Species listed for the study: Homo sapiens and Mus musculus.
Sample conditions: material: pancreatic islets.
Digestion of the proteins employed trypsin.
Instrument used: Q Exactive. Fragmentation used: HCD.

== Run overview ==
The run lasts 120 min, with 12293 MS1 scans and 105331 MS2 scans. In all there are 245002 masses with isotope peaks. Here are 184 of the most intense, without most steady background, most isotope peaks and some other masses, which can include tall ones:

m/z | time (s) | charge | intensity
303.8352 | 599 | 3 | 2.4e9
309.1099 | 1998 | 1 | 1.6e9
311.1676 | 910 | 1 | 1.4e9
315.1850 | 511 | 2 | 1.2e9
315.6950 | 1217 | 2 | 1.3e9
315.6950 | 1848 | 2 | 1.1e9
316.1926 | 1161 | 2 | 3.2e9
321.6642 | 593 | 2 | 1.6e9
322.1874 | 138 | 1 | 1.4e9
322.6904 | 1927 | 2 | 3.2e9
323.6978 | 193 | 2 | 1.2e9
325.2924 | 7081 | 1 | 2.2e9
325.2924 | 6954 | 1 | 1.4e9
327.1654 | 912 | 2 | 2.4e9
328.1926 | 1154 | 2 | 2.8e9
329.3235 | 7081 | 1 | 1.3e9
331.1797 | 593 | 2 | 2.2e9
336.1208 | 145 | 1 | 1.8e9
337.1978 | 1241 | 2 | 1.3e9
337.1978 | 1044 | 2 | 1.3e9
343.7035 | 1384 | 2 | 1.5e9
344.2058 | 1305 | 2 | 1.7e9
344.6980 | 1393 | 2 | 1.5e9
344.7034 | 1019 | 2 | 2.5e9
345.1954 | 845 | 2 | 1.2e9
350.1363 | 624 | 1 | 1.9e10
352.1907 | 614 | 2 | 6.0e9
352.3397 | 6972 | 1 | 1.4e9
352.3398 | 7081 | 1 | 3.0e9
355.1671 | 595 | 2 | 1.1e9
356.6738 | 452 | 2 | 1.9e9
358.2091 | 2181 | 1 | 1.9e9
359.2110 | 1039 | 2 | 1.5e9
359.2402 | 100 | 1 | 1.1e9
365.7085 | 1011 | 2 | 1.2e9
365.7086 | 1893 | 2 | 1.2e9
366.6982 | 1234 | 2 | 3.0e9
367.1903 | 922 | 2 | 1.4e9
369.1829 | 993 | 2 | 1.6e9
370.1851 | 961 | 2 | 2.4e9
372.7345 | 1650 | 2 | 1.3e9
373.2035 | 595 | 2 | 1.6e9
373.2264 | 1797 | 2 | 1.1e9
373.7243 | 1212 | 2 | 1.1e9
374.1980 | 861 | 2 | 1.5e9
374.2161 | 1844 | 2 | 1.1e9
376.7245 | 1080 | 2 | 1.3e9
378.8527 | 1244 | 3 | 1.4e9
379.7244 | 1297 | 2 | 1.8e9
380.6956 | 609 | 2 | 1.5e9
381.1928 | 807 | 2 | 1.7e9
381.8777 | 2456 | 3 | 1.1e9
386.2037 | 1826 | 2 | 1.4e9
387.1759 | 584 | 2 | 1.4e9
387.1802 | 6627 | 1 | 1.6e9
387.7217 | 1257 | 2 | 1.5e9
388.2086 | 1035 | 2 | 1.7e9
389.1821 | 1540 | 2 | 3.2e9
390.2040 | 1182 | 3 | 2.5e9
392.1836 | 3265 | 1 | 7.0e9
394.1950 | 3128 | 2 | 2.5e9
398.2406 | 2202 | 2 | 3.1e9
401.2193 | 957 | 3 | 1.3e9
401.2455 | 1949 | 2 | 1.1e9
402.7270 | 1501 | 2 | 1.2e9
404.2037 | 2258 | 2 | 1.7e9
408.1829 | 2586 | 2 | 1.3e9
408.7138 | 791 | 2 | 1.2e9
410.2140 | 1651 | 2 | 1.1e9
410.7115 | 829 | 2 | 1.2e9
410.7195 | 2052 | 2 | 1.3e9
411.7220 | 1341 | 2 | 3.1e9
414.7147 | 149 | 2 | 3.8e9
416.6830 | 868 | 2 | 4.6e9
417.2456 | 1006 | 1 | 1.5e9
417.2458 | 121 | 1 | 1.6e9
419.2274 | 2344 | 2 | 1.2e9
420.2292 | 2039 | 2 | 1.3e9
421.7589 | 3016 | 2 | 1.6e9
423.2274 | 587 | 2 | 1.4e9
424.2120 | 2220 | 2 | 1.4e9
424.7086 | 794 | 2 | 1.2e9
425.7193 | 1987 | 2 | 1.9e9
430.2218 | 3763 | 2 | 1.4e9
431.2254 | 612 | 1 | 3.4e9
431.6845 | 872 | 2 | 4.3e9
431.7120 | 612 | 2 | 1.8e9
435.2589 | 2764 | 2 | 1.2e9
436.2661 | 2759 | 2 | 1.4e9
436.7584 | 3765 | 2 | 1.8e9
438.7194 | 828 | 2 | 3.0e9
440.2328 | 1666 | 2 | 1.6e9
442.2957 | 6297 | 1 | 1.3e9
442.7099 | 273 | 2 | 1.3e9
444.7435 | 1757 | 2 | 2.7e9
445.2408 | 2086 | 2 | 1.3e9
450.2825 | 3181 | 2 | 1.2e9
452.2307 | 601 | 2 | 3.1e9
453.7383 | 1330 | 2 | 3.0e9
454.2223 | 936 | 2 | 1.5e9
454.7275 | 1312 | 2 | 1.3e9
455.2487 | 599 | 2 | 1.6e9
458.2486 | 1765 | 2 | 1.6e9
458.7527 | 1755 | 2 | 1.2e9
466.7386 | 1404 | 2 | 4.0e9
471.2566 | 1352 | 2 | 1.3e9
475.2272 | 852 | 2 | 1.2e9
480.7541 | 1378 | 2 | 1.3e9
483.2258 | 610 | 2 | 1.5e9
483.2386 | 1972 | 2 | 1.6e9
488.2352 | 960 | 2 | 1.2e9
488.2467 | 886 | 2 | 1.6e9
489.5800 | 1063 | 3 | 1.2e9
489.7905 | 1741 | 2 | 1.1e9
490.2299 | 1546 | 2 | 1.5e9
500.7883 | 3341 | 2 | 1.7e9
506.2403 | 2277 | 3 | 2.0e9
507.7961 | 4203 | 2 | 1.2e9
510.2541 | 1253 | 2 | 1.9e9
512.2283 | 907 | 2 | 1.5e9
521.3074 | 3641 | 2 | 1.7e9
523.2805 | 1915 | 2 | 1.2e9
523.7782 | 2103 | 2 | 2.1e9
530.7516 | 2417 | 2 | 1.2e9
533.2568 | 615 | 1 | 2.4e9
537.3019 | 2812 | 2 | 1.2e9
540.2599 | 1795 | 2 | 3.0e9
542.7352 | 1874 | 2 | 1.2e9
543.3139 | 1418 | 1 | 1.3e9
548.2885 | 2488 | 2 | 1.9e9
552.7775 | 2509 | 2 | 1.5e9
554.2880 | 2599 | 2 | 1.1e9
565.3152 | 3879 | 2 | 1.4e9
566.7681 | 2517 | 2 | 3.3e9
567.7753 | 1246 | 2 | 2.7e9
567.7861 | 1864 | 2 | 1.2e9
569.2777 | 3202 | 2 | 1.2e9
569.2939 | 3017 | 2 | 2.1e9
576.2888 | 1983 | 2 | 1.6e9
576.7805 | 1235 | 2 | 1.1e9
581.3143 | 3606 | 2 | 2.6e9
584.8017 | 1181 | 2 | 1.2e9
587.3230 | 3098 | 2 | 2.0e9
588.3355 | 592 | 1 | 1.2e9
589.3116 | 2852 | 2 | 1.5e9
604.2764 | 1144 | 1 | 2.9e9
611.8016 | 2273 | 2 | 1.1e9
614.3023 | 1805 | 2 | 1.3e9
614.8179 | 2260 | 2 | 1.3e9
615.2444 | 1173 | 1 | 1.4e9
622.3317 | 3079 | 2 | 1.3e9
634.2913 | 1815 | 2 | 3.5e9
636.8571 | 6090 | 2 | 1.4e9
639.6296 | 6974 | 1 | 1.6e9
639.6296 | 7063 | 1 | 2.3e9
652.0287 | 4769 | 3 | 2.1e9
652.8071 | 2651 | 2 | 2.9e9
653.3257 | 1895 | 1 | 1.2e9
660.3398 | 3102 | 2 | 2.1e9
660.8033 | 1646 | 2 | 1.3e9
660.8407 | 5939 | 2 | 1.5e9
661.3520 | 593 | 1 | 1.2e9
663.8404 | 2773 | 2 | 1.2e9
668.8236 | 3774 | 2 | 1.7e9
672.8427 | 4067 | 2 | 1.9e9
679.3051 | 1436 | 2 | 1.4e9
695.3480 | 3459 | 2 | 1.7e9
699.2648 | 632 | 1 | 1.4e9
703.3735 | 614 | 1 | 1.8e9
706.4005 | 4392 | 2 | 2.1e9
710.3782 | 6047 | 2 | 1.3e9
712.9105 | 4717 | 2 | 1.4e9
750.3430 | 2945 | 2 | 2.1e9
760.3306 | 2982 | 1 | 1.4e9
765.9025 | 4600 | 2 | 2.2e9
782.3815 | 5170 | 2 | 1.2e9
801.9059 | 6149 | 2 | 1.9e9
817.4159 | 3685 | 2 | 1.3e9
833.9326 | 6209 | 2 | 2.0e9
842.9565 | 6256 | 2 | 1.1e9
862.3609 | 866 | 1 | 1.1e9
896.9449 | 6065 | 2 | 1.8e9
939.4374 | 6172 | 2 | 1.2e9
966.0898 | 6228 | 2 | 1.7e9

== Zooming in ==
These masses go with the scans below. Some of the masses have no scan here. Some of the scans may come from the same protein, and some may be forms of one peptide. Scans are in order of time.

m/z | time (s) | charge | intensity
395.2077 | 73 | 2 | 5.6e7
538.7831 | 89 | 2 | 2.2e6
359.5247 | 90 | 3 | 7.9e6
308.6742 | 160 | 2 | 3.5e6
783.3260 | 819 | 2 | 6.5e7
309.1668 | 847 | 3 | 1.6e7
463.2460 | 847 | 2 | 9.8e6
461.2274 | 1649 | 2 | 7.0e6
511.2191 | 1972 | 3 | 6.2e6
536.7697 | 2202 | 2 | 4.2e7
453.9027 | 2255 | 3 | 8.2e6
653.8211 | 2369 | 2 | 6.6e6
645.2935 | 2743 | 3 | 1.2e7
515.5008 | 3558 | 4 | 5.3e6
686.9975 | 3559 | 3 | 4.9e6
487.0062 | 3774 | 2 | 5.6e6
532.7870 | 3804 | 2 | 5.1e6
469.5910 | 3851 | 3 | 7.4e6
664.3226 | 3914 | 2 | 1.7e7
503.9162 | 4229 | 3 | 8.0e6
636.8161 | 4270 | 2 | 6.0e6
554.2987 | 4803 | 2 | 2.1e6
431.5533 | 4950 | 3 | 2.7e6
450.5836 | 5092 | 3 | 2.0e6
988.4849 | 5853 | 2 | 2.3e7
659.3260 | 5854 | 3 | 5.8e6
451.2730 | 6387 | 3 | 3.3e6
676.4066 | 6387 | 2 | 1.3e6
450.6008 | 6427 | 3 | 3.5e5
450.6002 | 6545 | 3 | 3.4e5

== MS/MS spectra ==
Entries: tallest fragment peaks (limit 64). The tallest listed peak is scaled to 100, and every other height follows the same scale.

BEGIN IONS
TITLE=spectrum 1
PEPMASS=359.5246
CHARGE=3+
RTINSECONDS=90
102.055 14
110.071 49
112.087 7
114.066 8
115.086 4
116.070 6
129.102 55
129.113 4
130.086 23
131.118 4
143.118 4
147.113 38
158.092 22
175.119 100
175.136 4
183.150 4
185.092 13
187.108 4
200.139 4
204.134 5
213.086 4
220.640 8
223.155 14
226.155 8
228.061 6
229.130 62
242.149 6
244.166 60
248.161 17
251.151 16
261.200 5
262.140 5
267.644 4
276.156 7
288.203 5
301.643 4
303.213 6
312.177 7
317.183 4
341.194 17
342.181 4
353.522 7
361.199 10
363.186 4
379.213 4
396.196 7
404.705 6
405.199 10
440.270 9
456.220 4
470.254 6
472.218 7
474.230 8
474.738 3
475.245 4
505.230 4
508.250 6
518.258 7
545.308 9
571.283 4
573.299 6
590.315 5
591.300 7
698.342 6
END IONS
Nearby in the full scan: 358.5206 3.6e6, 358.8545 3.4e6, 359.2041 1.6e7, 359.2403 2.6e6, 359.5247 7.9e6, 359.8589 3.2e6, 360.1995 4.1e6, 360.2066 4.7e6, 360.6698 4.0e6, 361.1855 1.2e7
Match: HLQEEHRK - secure
From: GRIP and coiled-coil domain-containing protein 2 (GCC2, Q8IWJ2)
Fragment assignments: 147.113 = y1 +K, 303.213 = y2 +R, 440.270 = y3 +H, 220.640 = y3++, 470.254 = y7++, 251.151 = b2 +HL, 379.213 = b3 +Q, 508.250 = b4 +E, 129.102 = y1-H2O, 130.086 = y1-NH3, 276.156 = y4-H2O++, 404.705 = y6-H2O++, 405.199 = y6-NH3++, 361.199 = b3-H2O, 223.155 = a2, 353.522 = precursor-H2O+++, 102.055 = imm. E, 110.071 = imm. H, 112.087 = imm. R-NH3, 129.113 = imm. R

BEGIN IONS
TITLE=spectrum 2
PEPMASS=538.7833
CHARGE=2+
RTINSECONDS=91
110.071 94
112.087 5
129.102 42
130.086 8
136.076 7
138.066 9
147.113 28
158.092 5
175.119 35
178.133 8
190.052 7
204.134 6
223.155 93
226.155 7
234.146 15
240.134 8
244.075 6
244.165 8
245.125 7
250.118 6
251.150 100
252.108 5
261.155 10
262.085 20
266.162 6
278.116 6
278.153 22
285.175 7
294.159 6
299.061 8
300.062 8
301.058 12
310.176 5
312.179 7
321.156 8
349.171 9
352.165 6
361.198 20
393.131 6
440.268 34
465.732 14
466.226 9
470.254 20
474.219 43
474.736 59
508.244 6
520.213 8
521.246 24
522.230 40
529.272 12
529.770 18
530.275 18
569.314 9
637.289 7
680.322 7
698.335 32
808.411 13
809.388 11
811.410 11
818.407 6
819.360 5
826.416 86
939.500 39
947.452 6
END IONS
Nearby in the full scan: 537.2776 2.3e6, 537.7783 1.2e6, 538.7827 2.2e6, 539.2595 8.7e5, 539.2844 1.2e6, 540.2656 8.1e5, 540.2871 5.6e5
Same neutral mass as scan 1, at another charge and at about the same time. The peaks in common include scan 1's b2, b4, y1, y3 and y7++.
Match: HLQEEHRK - secure
From: GRIP and coiled-coil domain-containing protein 2 (GCC2, Q8IWJ2)
Fragment assignments: 147.113 = y1 +K, 440.268 = y3 +HR, 569.314 = y4 +E, 826.416 = y6 +QE, 939.500 = y7 +L, 470.254 = y7++, 251.150 = b2 +HL, 508.244 = b4 +QE, 637.289 = b5 +E, 465.732 = b7++ +HR, 129.102 = y1-H2O, 130.086 = y1-NH3, 808.411 = y6-H2O, 809.388 = y6-NH3, 361.198 = b3-H2O, 223.155 = a2, 530.275 = precursor-NH3++, 110.071 = imm. H, 112.087 = imm. R-NH3

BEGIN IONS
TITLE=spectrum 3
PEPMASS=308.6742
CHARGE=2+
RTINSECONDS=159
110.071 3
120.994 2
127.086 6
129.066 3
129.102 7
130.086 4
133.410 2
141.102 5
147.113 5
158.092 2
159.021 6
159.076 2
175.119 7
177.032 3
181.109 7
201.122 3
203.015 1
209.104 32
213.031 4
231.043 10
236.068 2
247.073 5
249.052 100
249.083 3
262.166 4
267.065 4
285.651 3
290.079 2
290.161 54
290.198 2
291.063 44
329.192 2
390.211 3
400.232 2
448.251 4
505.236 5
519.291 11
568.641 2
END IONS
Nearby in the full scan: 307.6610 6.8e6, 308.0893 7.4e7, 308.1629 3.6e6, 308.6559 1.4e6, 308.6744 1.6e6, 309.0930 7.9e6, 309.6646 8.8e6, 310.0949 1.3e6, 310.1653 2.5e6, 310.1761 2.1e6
Match: no peptide assigned

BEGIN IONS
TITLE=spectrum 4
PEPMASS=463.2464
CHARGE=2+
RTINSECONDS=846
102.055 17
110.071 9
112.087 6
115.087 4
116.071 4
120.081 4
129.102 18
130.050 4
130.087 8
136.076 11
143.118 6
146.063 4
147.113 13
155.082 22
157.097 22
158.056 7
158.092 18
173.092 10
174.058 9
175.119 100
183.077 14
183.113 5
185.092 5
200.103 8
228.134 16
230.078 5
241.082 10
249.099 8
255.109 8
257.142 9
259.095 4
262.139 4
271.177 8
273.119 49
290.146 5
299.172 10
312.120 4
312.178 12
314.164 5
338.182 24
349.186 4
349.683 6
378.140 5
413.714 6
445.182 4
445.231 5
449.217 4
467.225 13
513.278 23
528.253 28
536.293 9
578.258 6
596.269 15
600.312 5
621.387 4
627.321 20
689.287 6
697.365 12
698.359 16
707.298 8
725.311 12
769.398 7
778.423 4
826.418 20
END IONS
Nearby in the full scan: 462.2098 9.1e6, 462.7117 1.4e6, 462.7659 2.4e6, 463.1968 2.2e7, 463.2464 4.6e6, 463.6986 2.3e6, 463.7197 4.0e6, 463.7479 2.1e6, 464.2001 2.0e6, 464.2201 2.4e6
Match: VGAAVSEHR - secure
From: Arylsulfatase D (ARSD, P51689)
Fragment assignments: 175.119 = y1 +R, 312.178 = y2 +H, 528.253 = y4 +SE, 627.321 = y5 +V, 314.164 = y5++, 698.359 = y6 +A, 349.683 = y6++, 769.398 = y7 +A, 826.418 = y8 +G, 413.714 = y8++, 157.097 = b2 +VG, 228.134 = b3 +A, 299.172 = b4 +A, 158.092 = y1-NH3, 129.102 = a2, 271.177 = a4, 200.103 = GAA internal, 102.055 = imm. E, 110.071 = imm. H, 112.087 = imm. R-NH3

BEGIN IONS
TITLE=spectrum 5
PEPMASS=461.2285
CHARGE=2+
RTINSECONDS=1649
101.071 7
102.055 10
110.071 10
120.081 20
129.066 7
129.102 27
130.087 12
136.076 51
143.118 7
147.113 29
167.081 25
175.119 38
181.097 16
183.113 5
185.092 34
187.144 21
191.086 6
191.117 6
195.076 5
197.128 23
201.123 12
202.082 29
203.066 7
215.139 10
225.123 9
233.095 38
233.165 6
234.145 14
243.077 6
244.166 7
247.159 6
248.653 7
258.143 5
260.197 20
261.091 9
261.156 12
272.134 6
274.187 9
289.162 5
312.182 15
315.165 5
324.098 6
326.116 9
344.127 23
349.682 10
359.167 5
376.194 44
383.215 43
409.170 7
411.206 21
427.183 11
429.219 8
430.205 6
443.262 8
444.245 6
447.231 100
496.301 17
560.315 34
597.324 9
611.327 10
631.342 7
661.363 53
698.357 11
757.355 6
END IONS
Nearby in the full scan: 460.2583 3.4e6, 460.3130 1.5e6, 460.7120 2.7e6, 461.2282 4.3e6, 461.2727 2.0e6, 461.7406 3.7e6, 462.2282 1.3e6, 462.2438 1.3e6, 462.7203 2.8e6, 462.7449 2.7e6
Match: EMTLASNR - secure
From: Vacuolar protein sorting-associated protein 37B (VPS37B, Q9H9H4)
Fragment assignments: 175.119 = y1 +R, 289.162 = y2 +N, 376.194 = y3 +S, 447.231 = y4 +A, 560.315 = y5 +L, 661.363 = y6 +T, 261.091 = b2 +EM, 272.134 = y2-NH3, 359.167 = y3-NH3, 429.219 = y4-H2O, 430.205 = y4-NH3, 243.077 = b2-H2O, 344.127 = b3-H2O, 102.055 = a1, 233.095 = a2

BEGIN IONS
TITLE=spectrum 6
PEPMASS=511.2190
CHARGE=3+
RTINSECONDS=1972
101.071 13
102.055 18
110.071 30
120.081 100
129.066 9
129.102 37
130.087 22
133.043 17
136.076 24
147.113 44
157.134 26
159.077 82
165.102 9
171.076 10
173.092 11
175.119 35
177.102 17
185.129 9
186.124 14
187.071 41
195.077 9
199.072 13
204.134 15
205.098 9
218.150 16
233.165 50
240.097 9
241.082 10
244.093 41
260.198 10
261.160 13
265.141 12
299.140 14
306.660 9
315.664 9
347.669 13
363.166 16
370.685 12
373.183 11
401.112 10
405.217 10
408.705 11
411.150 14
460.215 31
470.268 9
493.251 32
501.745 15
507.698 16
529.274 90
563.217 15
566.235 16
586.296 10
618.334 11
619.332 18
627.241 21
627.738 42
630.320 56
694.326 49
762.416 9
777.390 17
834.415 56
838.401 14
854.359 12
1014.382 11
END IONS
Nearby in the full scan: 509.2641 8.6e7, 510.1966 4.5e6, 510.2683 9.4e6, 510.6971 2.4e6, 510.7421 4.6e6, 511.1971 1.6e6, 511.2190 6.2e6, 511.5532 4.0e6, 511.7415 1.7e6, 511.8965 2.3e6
Match: LFQEC[+57.0215]C[+57.0215]PHSTD[-18.0106]R - favoured; alternatively LFQEC[+57.0215]C[+57.0215]PHST[-18.0106]DR - outside chance
The site of the modification is ambiguous.
From: Heterogeneous nuclear ribonucleoprotein K (HNRNPK, P61978)
Fragment assignments (top candidate): 175.119 = y1 +R, 373.183 = y3 +TD[-18.0106], 460.215 = y4 +S, 299.140 = y5++ +H, 694.326 = y6 +P, 347.669 = y6++, 854.359 = y7 +C[+57.0215], 1014.382 = y8 +C[+57.0215], 507.698 = y8++, 261.160 = b2 +LF, 563.217 = y9-H2O++, 627.241 = y10-H2O++, 627.738 = y10-NH3++, 233.165 = a2, 101.071 = imm. Q, 102.055 = imm. E, 110.071 = imm. H, 120.081 = imm. F, 133.043 = imm. C(cam)

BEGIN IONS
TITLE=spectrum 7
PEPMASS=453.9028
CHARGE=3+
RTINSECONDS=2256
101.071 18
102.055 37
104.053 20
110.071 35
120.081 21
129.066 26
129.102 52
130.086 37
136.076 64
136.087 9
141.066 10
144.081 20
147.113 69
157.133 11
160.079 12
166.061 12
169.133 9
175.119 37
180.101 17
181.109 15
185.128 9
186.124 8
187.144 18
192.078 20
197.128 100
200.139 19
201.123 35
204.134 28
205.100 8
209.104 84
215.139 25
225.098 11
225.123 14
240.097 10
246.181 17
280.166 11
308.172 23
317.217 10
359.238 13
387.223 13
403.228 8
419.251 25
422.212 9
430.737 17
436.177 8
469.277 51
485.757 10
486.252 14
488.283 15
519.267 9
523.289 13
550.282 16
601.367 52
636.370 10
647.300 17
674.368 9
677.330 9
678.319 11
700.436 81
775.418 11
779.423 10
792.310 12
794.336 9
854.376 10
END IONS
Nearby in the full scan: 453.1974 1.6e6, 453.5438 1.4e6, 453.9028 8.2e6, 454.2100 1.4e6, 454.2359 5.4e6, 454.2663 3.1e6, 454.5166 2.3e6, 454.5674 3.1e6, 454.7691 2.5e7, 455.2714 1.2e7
Match: ELEQSHINYVK - secure
From: GRIP and coiled-coil domain-containing protein 2 (GCC2, Q8IWJ2)
Fragment assignments: 147.113 = y1 +K, 246.181 = y2 +V, 523.289 = y4 +NY, 636.370 = y5 +I, 387.223 = y6++ +H, 430.737 = y7++ +S, 129.102 = y1-H2O, 130.086 = y1-NH3, 485.757 = y8-H2O++, 486.252 = y8-NH3++, 550.282 = y9-H2O++, 225.123 = b2-H2O, 102.055 = a1, 215.139 = a2, 101.071 = imm. Q, 110.071 = imm. H, 136.076 = imm. Y

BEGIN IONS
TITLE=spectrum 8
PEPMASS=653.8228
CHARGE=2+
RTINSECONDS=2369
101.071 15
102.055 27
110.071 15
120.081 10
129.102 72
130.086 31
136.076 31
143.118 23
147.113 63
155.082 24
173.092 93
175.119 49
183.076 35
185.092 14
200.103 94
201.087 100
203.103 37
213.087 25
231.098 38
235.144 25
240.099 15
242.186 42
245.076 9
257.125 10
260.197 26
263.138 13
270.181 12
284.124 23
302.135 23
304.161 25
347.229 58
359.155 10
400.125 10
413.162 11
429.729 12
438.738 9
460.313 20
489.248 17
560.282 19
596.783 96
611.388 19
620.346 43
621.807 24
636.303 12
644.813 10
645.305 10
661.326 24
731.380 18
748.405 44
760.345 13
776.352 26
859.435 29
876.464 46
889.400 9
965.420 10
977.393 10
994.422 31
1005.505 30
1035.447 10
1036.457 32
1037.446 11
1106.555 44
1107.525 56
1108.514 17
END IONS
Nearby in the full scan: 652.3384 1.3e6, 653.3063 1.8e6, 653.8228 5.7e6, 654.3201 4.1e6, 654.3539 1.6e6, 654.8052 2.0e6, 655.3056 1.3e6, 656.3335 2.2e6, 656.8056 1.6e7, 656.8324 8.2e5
Match: AETEQQC[+57.0215]LSLK - secure
From: GRIP and coiled-coil domain-containing protein 2 (GCC2, Q8IWJ2)
Fragment assignments: 147.113 = y1 +K, 260.197 = y2 +L, 347.229 = y3 +S, 460.313 = y4 +L, 620.346 = y5 +C[+57.0215], 748.405 = y6 +Q, 876.464 = y7 +Q, 438.738 = y7++, 1005.505 = y8 +E, 1106.555 = y9 +T, 201.087 = b2 +AE, 302.135 = b3 +T, 129.102 = y1-H2O, 130.086 = y1-NH3, 242.186 = y2-H2O, 731.380 = y6-NH3, 859.435 = y7-NH3, 429.729 = y7-H2O++, 183.076 = b2-H2O, 284.124 = b3-H2O, 173.092 = a2, 644.813 = precursor-H2O++, 645.305 = precursor-NH3++, 203.103 = ET-CO internal, 213.087 = ET-H2O internal, 231.098 = ET internal, 257.125 = QQ internal, 359.155 = TEQ internal, 101.071 = imm. Q, 102.055 = imm. E

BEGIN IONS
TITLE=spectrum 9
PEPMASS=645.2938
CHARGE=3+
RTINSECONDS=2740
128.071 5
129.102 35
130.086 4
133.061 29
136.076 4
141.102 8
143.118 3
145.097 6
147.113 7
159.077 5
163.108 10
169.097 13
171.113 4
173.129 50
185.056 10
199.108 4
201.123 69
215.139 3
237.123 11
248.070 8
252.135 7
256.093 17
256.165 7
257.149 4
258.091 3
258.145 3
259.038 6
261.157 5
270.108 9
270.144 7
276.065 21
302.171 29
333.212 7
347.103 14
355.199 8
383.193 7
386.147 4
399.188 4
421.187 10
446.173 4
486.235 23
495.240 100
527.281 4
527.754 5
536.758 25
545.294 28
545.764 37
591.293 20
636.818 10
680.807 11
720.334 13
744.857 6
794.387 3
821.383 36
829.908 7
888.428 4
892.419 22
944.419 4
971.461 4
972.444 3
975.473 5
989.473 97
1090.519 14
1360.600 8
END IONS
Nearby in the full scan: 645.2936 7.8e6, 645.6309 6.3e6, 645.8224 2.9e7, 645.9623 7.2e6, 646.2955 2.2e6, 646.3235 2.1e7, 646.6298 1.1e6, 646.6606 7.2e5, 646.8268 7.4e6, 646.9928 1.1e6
Match: DC[+57.0215]AVKPC[+57.0215]QSDEVP[+15.9949]DGIK - uncertain
From: ERO1-like protein alpha (ERO1A, Q96HE7), if the peptide is right
Fragment assignments: 147.113 = y1 +K, 545.294 = y5, 888.428 = y8 +DEV, 975.473 = y9 +S, 1360.600 = y12 +PC[+57.0215]Q, 680.807 = y12++, 744.857 = y13++ +K, 794.387 = y14++ +V, 829.908 = y15++ +A, 276.065 = b2 +DC[+57.0215], 347.103 = b3 +A, 446.173 = b4 +V, 129.102 = y1-H2O, 130.086 = y1-NH3, 527.281 = y5-H2O, 821.383 = y15-NH3++, 248.070 = a2

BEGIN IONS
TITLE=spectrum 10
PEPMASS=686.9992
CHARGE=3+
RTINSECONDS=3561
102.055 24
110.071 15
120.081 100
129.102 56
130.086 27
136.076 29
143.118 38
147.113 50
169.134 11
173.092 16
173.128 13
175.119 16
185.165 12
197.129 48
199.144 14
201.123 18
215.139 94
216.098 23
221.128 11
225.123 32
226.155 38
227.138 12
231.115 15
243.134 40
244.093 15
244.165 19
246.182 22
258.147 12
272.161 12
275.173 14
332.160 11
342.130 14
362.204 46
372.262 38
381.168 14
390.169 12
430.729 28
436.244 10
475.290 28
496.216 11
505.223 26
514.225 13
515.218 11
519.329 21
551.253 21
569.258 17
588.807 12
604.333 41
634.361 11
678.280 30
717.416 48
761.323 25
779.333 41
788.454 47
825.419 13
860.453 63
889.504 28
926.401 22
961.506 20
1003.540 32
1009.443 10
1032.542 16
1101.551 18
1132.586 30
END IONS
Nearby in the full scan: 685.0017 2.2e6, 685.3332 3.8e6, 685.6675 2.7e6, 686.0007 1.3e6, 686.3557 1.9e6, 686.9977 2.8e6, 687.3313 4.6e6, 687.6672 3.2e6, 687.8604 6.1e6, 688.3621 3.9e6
Match: REDGGYTFTATPEDFPKK - secure
From: Transducin beta-like protein 2 (TBL2, Q9Y4P3)
Fragment assignments: 147.113 = y1 +K, 372.262 = y3 +PK, 519.329 = y4 +F, 634.361 = y5 +D, 860.453 = y7 +PE, 430.729 = y7++, 961.506 = y8 +T, 1032.542 = y9 +A, 515.218 = b5, 678.280 = b6 +Y, 779.333 = b7 +T, 390.169 = b7++, 926.401 = b8 +F, 514.225 = b9++ +T, 129.102 = y1-H2O, 130.086 = y1-NH3, 761.323 = b7-H2O, 381.168 = b7-H2O++, 1009.443 = b9-H2O, 505.223 = b9-H2O++, 342.130 = PED internal, 102.055 = imm. E, 120.081 = imm. F, 136.076 = imm. Y

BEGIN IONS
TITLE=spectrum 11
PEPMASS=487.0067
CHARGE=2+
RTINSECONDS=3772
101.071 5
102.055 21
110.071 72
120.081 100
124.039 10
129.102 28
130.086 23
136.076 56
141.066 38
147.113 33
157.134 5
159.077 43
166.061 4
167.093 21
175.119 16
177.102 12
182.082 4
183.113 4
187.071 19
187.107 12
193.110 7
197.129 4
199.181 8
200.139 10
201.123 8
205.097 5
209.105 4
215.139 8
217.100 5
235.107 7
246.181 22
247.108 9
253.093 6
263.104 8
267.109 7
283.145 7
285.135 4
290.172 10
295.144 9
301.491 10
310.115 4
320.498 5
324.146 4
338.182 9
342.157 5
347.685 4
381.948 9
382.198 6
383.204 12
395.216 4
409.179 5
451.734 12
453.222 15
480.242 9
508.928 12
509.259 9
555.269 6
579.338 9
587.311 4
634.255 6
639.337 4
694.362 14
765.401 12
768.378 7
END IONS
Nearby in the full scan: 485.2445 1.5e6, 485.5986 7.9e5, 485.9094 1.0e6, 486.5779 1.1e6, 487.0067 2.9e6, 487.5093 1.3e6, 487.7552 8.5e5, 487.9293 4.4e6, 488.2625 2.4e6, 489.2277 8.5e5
Match: no confident match

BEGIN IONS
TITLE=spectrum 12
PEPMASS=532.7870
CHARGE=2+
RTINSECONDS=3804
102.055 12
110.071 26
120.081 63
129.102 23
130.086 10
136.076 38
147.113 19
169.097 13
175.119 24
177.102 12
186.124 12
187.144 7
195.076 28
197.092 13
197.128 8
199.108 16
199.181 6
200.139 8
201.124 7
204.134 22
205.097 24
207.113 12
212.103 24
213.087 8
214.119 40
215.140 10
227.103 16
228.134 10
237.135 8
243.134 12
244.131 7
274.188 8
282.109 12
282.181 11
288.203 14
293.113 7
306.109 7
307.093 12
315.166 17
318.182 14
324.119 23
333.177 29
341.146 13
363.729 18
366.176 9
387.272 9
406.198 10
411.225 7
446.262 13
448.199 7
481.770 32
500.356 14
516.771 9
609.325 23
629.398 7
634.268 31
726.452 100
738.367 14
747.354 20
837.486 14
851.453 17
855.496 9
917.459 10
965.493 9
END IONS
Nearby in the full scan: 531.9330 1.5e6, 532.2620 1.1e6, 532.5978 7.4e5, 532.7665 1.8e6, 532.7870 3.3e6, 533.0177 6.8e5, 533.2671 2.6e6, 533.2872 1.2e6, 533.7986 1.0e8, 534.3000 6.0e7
Match: VNLEYLEGK - secure
From: Armadillo-like helical domain-containing protein 3 (ARMH3, Q5T2E6)
Fragment assignments: 147.113 = y1 +K, 204.134 = y2 +G, 333.177 = y3 +E, 446.262 = y4 +L, 609.325 = y5 +Y, 738.367 = y6 +E, 851.453 = y7 +L, 965.493 = y8 +N, 214.119 = b2 +VN, 129.102 = y1-H2O, 130.086 = y1-NH3, 315.166 = y3-H2O, 197.092 = b2-NH3, 186.124 = a2, 406.198 = LEY internal, 102.055 = imm. E, 136.076 = imm. Y

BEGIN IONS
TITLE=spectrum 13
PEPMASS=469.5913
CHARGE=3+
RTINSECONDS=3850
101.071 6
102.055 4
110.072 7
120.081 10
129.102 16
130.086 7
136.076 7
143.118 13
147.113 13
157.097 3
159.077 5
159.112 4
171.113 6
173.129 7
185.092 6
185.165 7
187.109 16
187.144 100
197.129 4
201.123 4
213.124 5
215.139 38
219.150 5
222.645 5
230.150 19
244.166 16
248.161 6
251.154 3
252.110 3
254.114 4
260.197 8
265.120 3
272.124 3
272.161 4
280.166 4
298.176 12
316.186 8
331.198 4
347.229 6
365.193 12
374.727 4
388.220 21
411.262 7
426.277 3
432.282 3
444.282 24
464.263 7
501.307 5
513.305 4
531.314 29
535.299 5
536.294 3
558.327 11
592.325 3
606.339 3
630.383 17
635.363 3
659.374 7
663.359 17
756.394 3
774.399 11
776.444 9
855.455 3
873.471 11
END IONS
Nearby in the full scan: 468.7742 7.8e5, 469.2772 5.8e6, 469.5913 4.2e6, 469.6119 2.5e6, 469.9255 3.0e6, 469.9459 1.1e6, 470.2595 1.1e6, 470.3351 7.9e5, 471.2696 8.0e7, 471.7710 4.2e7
Match: TLTIVDTGIGM[+57.0215]TK - outside chance; alternatively TLTLVDTGIGM[+57.0215]TK - outside chance
These differ only by I and L, which have the same mass.
From: Heat shock protein HSP 90-alpha (HSP90AA1, P07900) (or a close relative), if the peptide is right
Fragment assignments (top candidate): 147.113 = y1 +K, 248.161 = y2 +T, 215.139 = b2 +TL, 316.186 = b3 +T, 129.102 = y1-H2O, 130.086 = y1-NH3, 230.150 = y2-H2O, 197.129 = b2-H2O, 298.176 = b3-H2O, 411.262 = b4-H2O, 187.144 = a2, 272.161 = TGI internal

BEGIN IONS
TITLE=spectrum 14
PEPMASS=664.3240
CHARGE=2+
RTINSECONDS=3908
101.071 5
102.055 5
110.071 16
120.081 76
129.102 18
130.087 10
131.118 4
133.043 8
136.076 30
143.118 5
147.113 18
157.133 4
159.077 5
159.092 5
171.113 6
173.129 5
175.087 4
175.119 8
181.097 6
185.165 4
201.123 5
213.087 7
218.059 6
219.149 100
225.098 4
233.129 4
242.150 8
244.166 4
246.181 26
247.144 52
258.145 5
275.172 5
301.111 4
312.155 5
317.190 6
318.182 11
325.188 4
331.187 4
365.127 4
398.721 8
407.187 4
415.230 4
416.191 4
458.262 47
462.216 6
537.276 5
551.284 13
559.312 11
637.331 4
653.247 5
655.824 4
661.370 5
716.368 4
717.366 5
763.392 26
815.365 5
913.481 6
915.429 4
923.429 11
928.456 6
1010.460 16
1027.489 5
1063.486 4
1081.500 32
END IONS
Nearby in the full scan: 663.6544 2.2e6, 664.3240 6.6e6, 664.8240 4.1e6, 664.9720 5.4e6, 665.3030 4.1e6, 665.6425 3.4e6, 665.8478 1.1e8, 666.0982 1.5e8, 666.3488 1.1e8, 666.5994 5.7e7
Match: FVASC[+57.0215]GFTPDVK - secure
From: Transducin beta-like protein 2 (TBL2, Q9Y4P3)
Fragment assignments: 147.113 = y1 +K, 246.181 = y2 +V, 458.262 = y4 +PD, 559.312 = y5 +T, 763.392 = y7 +GF, 923.429 = y8 +C[+57.0215], 462.216 = y8++, 1010.460 = y9 +S, 1081.500 = y10 +A, 247.144 = b2 +FV, 318.182 = b3 +A, 129.102 = y1-H2O, 130.087 = y1-NH3, 1063.486 = y10-H2O, 219.149 = a2, 143.118 = VA-CO internal, 159.077 = AS internal, 171.113 = VA internal, 213.087 = PD internal, 218.059 = C[+57.0215]G internal, 258.145 = VAS internal, 312.155 = PDV internal, 365.127 = C[+57.0215]GF internal, 120.081 = imm. F, 133.043 = imm. C(cam)

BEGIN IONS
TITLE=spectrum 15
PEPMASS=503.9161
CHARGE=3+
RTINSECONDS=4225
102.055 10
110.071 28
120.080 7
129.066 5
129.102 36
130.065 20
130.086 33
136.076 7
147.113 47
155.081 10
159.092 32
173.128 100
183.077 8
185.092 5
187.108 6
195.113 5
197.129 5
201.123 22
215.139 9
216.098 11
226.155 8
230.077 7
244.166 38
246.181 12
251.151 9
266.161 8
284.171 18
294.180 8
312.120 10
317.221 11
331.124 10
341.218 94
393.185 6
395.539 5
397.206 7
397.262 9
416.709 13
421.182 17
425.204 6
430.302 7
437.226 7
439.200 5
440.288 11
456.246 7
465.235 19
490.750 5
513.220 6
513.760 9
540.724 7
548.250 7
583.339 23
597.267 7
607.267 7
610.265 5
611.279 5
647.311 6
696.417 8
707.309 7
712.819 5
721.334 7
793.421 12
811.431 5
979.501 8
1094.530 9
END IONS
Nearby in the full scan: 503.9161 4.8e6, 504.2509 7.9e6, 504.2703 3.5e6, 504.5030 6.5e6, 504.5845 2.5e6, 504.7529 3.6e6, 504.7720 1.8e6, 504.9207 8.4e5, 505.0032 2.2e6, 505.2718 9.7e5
Match: SLTNDWED[-18.0106]HLAVK - uncertain; alternatively SLTND[-18.0106]WEDHLAVK - outside chance; alternatively SLTNDWE[-18.0106]DHLAVK - outside chance
The site of the modification is ambiguous.
From: Heat shock protein HSP 90-alpha (HSP90AA1, P07900) (or a close relative)
Fragment assignments (top candidate): 147.113 = y1 +K, 246.181 = y2 +V, 317.221 = y3 +A, 430.302 = y4 +L, 793.421 = y7 +ED[-18.0106]H, 979.501 = y8 +W, 1094.530 = y9 +D, 201.123 = b2 +SL, 540.724 = b9++, 597.267 = b10++ +L, 129.102 = y1-H2O, 130.086 = y1-NH3, 173.128 = a2, 331.124 = TND internal, 102.055 = imm. E, 110.071 = imm. H, 159.092 = imm. W

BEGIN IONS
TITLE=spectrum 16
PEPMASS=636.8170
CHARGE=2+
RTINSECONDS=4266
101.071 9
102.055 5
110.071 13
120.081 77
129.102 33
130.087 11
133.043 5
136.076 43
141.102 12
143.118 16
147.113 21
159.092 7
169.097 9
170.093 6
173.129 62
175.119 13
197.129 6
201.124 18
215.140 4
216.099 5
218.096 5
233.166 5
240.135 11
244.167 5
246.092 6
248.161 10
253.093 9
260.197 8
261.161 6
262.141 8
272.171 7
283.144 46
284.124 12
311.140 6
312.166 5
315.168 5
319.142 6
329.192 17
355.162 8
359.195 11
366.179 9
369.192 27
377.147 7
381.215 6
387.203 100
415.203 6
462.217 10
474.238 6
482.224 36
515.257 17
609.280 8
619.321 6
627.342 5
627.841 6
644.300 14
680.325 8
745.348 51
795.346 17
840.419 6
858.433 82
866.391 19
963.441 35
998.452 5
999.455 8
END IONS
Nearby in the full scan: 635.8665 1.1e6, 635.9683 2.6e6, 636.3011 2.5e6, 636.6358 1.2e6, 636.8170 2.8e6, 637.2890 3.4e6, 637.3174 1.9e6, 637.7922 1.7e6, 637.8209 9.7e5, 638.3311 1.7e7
Match: FD[-18.0106]GILTEGEGPR - probable
From: ERO1-like protein alpha (ERO1A, Q96HE7)
Fragment assignments: 175.119 = y1 +R, 272.171 = y2 +P, 329.192 = y3 +G, 515.257 = y5 +GE, 644.300 = y6 +E, 745.348 = y7 +T, 858.433 = y8 +L, 312.166 = y3-NH3, 840.419 = y8-H2O, 284.124 = EGP internal, 381.215 = D[-18.0106]GIL internal, 102.055 = imm. E, 120.081 = imm. F

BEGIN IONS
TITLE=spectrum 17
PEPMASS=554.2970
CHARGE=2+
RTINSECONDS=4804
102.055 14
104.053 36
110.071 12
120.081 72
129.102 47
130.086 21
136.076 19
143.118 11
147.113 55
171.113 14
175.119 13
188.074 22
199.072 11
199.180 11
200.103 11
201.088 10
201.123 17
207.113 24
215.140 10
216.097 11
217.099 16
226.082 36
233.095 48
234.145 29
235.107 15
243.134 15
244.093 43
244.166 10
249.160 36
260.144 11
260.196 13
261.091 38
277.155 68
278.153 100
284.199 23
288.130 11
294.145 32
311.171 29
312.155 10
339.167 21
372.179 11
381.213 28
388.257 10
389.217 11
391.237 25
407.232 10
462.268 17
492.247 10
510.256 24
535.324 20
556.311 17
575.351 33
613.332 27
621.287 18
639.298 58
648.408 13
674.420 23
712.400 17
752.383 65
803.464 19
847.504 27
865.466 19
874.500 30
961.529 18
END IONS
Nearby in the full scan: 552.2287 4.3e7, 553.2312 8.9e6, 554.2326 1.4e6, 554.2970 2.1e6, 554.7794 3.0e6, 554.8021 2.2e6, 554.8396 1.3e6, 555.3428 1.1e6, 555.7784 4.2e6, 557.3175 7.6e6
Match: MEAQLFQLK - secure
From: GRIP and coiled-coil domain-containing protein 2 (GCC2, Q8IWJ2)
Fragment assignments: 147.113 = y1 +K, 260.196 = y2 +L, 388.257 = y3 +Q, 535.324 = y4 +F, 648.408 = y5 +L, 847.504 = y7 +AQ, 261.091 = b2 +ME, 129.102 = y1-H2O, 130.086 = y1-NH3, 233.095 = a2, 389.217 = QLF internal, 102.055 = imm. E, 104.053 = imm. M, 120.081 = imm. F
Likely interfering peptide: FSAEVLSSLR (2+, m/z 554.80): 175.119 = y1, 235.107 = b2, 462.268 = y4, 575.351 = y5, 674.420 = y6, 803.464 = y7, 874.500 = y8, 961.529 = y9

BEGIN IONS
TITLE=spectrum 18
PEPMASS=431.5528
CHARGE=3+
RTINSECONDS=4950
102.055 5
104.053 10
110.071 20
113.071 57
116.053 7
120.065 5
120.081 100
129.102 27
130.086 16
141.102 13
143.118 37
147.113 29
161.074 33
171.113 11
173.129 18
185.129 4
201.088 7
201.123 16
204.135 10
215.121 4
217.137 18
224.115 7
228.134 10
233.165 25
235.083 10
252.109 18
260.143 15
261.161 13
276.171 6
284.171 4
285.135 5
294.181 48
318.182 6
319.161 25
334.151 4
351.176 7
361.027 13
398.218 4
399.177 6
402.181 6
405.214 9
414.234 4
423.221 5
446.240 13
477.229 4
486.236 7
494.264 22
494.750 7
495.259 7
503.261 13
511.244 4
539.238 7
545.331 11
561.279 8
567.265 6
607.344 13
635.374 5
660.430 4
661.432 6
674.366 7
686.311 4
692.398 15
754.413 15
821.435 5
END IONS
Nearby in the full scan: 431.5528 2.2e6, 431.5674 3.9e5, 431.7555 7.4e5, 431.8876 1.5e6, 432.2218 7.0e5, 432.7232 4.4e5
Match: KLAHAMM[+15.9949]EAFK - uncertain; alternatively KLAHAM[+15.9949]MEAFK - outside chance
The site of the modification is ambiguous.
From: PTB-containing, cubilin and LRP1-interacting protein (Pid1, Q3UBG2, Mus musculus)
Fragment assignments (top candidate): 147.113 = y1 +K, 294.181 = y2 +F, 494.264 = y4 +EA, 261.161 = b5++, 129.102 = y1-H2O, 130.086 = y1-NH3, 276.171 = y2-H2O, 477.229 = y4-NH3, 102.055 = imm. E, 104.053 = imm. M, 110.071 = imm. H, 120.081 = imm. F

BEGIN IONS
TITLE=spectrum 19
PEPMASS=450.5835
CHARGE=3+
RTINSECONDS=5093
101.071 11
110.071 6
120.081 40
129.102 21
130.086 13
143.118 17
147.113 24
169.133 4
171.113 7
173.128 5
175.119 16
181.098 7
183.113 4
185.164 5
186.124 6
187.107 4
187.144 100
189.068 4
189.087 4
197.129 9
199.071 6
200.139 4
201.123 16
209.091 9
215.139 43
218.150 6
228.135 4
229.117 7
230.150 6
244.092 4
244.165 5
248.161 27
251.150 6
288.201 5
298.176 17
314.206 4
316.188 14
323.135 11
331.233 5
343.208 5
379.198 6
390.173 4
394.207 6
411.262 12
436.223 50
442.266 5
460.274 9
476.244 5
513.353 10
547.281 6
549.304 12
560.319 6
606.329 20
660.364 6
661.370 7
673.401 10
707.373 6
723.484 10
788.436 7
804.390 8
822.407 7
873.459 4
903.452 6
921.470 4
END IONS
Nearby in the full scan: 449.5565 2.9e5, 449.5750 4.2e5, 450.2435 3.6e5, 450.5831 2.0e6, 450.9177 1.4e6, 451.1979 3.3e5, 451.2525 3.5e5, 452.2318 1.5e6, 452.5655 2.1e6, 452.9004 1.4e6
Match: TLTIVDTGIGMTK - uncertain; alternatively TLTLVDTGIGMTK - uncertain
These differ only by I and L, which have the same mass.
From: Heat shock protein HSP 90-alpha (HSP90AA1, P07900) (or a close relative)
Fragment assignments (top candidate): 147.113 = y1 +K, 248.161 = y2 +T, 379.198 = y3 +M, 436.223 = y4 +G, 549.304 = y5 +I, 606.329 = y6 +G, 707.373 = y7 +T, 822.407 = y8 +D, 921.470 = y9 +V, 215.139 = b2 +TL, 316.188 = b3 +T, 129.102 = y1-H2O, 130.086 = y1-NH3, 230.150 = y2-H2O, 181.098 = y3-H2O++, 804.390 = y8-H2O, 903.452 = y9-H2O, 197.129 = b2-H2O, 298.176 = b3-H2O, 411.262 = b4-H2O, 187.144 = a2, 143.118 = GI-CO internal, 171.113 = GI internal, 189.068 = GM internal, 228.135 = GIG internal, 314.206 = TIV internal

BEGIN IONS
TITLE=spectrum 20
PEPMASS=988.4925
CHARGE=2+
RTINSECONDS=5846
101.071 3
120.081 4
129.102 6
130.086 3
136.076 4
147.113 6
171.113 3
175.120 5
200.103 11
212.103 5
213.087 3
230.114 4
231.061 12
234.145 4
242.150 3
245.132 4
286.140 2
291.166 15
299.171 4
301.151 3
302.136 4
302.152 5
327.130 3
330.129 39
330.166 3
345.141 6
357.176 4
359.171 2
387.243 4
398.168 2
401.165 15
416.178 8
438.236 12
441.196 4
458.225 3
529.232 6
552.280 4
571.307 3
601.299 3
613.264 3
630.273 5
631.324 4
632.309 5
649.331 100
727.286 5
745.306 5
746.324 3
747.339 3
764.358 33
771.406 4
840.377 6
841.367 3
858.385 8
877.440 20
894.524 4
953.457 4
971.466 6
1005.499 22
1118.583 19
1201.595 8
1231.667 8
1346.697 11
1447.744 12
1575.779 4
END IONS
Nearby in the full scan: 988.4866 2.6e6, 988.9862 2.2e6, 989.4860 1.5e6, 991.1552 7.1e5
Match: DDVAQTDLLQIDPNFGSK - probable
From: Amino acid transporter heavy chain SLC3A2 (SLC3A2, P08195)
Fragment assignments: 147.113 = y1 +K, 234.145 = y2 +S, 291.166 = y3 +G, 438.236 = y4 +F, 552.280 = y5 +N, 649.331 = y6 +P, 764.358 = y7 +D, 877.440 = y8 +I, 1005.499 = y9 +Q, 1118.583 = y10 +L, 1231.667 = y11 +L, 1346.697 = y12 +D, 1447.744 = y13 +T, 231.061 = b2 +DD, 330.129 = b3 +V, 401.165 = b4 +A, 630.273 = b6 +QT, 745.306 = b7 +D, 858.385 = b8 +L, 971.466 = b9 +L, 129.102 = y1-H2O, 130.086 = y1-NH3, 631.324 = y6-H2O, 632.309 = y6-NH3, 727.286 = b7-H2O, 840.377 = b8-H2O, 953.457 = b9-H2O, 302.136 = a3, 171.113 = VA internal, 200.103 = AQ internal, 212.103 = PN internal, 213.087 = DP internal, 230.114 = QT internal, 242.150 = LQ internal, 286.140 = DVA internal, 299.171 = VAQ internal, 301.151 = AQT internal, 327.130 = DPN internal, 330.166 = TDL internal, 345.141 = QTD internal, 357.176 = QID internal, 359.171 = PNF internal, 416.178 = AQTD internal, 458.225 = QTDL internal, 101.071 = imm. Q, 120.081 = imm. F

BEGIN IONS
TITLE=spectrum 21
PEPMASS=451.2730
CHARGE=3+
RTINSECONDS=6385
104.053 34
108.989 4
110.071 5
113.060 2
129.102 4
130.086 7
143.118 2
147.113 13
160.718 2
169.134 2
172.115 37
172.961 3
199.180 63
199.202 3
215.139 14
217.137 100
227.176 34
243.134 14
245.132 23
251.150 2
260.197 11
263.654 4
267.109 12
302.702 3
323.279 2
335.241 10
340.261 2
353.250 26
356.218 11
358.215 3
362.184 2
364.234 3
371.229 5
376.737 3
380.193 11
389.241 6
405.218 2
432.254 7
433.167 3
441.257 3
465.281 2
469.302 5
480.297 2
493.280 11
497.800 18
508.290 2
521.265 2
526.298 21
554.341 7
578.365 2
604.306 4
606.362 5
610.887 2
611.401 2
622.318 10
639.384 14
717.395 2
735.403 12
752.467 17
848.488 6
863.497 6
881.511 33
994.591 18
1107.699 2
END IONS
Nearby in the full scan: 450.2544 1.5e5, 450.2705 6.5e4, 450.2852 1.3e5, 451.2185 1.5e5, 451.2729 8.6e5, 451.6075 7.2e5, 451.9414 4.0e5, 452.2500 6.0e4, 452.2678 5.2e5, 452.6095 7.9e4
Match: MLLLEILHEIK - secure
From: ERO1-like protein alpha (ERO1A, Q96HE7)
Fragment assignments: 147.113 = y1 +K, 260.197 = y2 +I, 389.241 = y3 +E, 526.298 = y4 +H, 263.654 = y4++, 639.384 = y5 +L, 752.467 = y6 +I, 376.737 = y6++, 881.511 = y7 +E, 441.257 = y7++, 994.591 = y8 +L, 497.800 = y8++, 554.341 = y9++ +L, 610.887 = y10++ +L, 245.132 = b2 +ML, 358.215 = b3 +L, 129.102 = y1-H2O, 130.086 = y1-NH3, 371.229 = y3-H2O, 508.290 = y4-H2O, 863.497 = y7-H2O, 432.254 = y7-H2O++, 217.137 = a2, 199.180 = LL-CO internal, 215.139 = LE-CO internal, 227.176 = LL internal, 243.134 = LE internal, 251.150 = LH internal, 267.109 = HE internal, 340.261 = LLL internal, 356.218 = LLE internal, 362.184 = LHE-H2O internal, 364.234 = ILH internal, 380.193 = LHE internal, 469.302 = LLLE internal, 493.280 = EILH internal, 104.053 = imm. M, 110.071 = imm. H

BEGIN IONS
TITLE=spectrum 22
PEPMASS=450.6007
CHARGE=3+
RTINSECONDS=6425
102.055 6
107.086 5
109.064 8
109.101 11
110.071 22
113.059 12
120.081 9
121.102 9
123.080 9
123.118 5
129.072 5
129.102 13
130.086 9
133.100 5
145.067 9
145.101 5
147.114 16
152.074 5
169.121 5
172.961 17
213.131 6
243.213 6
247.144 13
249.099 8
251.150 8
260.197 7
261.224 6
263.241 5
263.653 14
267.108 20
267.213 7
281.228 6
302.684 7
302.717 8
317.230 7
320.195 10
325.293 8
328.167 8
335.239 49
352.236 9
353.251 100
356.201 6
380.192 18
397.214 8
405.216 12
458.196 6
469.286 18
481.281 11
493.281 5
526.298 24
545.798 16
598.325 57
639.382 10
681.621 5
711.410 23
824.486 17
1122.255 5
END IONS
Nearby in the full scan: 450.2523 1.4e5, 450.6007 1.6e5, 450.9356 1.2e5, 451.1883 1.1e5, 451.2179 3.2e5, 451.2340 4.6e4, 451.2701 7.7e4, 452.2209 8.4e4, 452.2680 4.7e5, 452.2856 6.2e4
Relative to scan 21, this peptide measures about 2.02 Da lighter. Shared peaks include that scan's y1, y2, y4, y4++ and y5.
Match: M[+15.9949]LLLE[-18.0106]ILHEIK - uncertain
From: ERO1-like protein alpha (ERO1A, Q96HE7), if the peptide is right
Fragment assignments: 147.114 = y1 +K, 260.197 = y2 +I, 526.298 = y4 +HE, 263.653 = y4++, 639.382 = y5 +L, 320.195 = y5++, 598.325 = b5, 711.410 = b6 +I, 481.281 = b8++ +LH, 545.798 = b9++ +E, 129.102 = y1-H2O, 130.086 = y1-NH3, 356.201 = b3-H2O, 469.286 = b4-H2O, 380.192 = LHE internal, 102.055 = imm. E, 110.071 = imm. H

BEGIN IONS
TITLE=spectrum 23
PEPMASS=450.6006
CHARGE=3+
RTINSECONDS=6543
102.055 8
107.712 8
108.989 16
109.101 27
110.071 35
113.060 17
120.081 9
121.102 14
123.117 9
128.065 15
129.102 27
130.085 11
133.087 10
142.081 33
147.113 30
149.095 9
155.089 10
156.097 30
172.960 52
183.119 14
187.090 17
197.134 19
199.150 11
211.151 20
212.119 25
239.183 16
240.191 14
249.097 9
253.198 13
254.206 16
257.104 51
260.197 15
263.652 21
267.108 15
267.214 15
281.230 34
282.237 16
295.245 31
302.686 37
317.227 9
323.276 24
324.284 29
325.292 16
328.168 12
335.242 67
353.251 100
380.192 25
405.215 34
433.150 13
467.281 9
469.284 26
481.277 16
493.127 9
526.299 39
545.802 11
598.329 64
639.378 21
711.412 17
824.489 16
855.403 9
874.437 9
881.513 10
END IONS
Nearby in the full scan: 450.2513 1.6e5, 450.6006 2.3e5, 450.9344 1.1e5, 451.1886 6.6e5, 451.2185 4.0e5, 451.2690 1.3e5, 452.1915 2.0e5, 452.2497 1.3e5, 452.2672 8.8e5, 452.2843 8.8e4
Match: no confident match

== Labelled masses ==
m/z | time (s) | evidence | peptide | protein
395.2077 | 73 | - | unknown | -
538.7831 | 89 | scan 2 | HLQEEHRK | GCC2
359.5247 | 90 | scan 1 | HLQEEHRK | GCC2
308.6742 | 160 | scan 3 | unknown | -
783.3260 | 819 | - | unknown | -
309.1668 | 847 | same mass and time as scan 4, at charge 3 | VGAAVSEHR | ARSD
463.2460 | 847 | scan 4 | VGAAVSEHR | ARSD
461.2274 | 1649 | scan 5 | EMTLASNR | VPS37B
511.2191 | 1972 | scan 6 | LFQEC[+57.0215]C[+57.0215]PHSTD[-18.0106]R (site uncertain) | HNRNPK
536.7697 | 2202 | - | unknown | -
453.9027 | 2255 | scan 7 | ELEQSHINYVK | GCC2
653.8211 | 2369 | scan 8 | AETEQQC[+57.0215]LSLK | GCC2
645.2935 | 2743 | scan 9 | DC[+57.0215]AVKPC[+57.0215]QSDEVP[+15.9949]DGIK (only a guess) | ERO1A, if the peptide is right
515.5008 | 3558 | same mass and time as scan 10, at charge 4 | REDGGYTFTATPEDFPKK | TBL2
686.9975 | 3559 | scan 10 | REDGGYTFTATPEDFPKK | TBL2
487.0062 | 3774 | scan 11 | unknown | -
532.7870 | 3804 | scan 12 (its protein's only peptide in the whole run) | VNLEYLEGK | ARMH3 (rests on one peptide)
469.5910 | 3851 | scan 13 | TLTIVDTGIGM[+57.0215]TK (only a guess) | HSP90AA1 (or a close relative), if the peptide is right
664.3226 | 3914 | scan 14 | FVASC[+57.0215]GFTPDVK | TBL2
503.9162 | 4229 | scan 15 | SLTNDWED[-18.0106]HLAVK (site uncertain) | HSP90AA1 (or a close relative)
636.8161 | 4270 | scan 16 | FD[-18.0106]GILTEGEGPR | ERO1A
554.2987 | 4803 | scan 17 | MEAQLFQLK | GCC2
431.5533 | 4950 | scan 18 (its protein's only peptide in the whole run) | KLAHAMM[+15.9949]EAFK (site uncertain) | Pid1 (rests on one peptide)
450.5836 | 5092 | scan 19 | TLTIVDTGIGMTK (I or L uncertain) | HSP90AA1 (or a close relative)
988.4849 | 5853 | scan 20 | DDVAQTDLLQIDPNFGSK | SLC3A2
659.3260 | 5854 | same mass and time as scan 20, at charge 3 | DDVAQTDLLQIDPNFGSK | SLC3A2
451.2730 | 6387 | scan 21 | MLLLEILHEIK | ERO1A
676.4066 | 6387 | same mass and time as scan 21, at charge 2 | MLLLEILHEIK | ERO1A
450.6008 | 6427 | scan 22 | M[+15.9949]LLLE[-18.0106]ILHEIK (uncertain) | ERO1A, if the peptide is right
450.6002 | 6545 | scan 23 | unknown | -

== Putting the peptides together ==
- Scans 1, 2, 7, 8 and 17: 4 peptides of GRIP and coiled-coil domain-containing protein 2 (GCC2, Q8IWJ2). These scans cover residues 86-96, 119-129, 1449-1456 and 1468-1476 of its 1684 residues.
- Scans 10 and 14: 2 peptides of Transducin beta-like protein 2 (TBL2, Q9Y4P3). These scans cover residues 169-186 and 243-254 of its 447 residues.
- Scans 15 and 19: 2 peptides of Heat shock protein HSP 90-alpha (HSP90AA1, P07900). These scans cover residues 88-100 and 315-327 of its 732 residues. Each could also come from a close relative. Scan 13 may belong here too.
- Scans 16 and 21: 2 peptides of ERO1-like protein alpha (ERO1A, Q96HE7). These scans cover residues 288-299 and 342-352 of its 468 residues. Scans 9 and 22 may belong here too.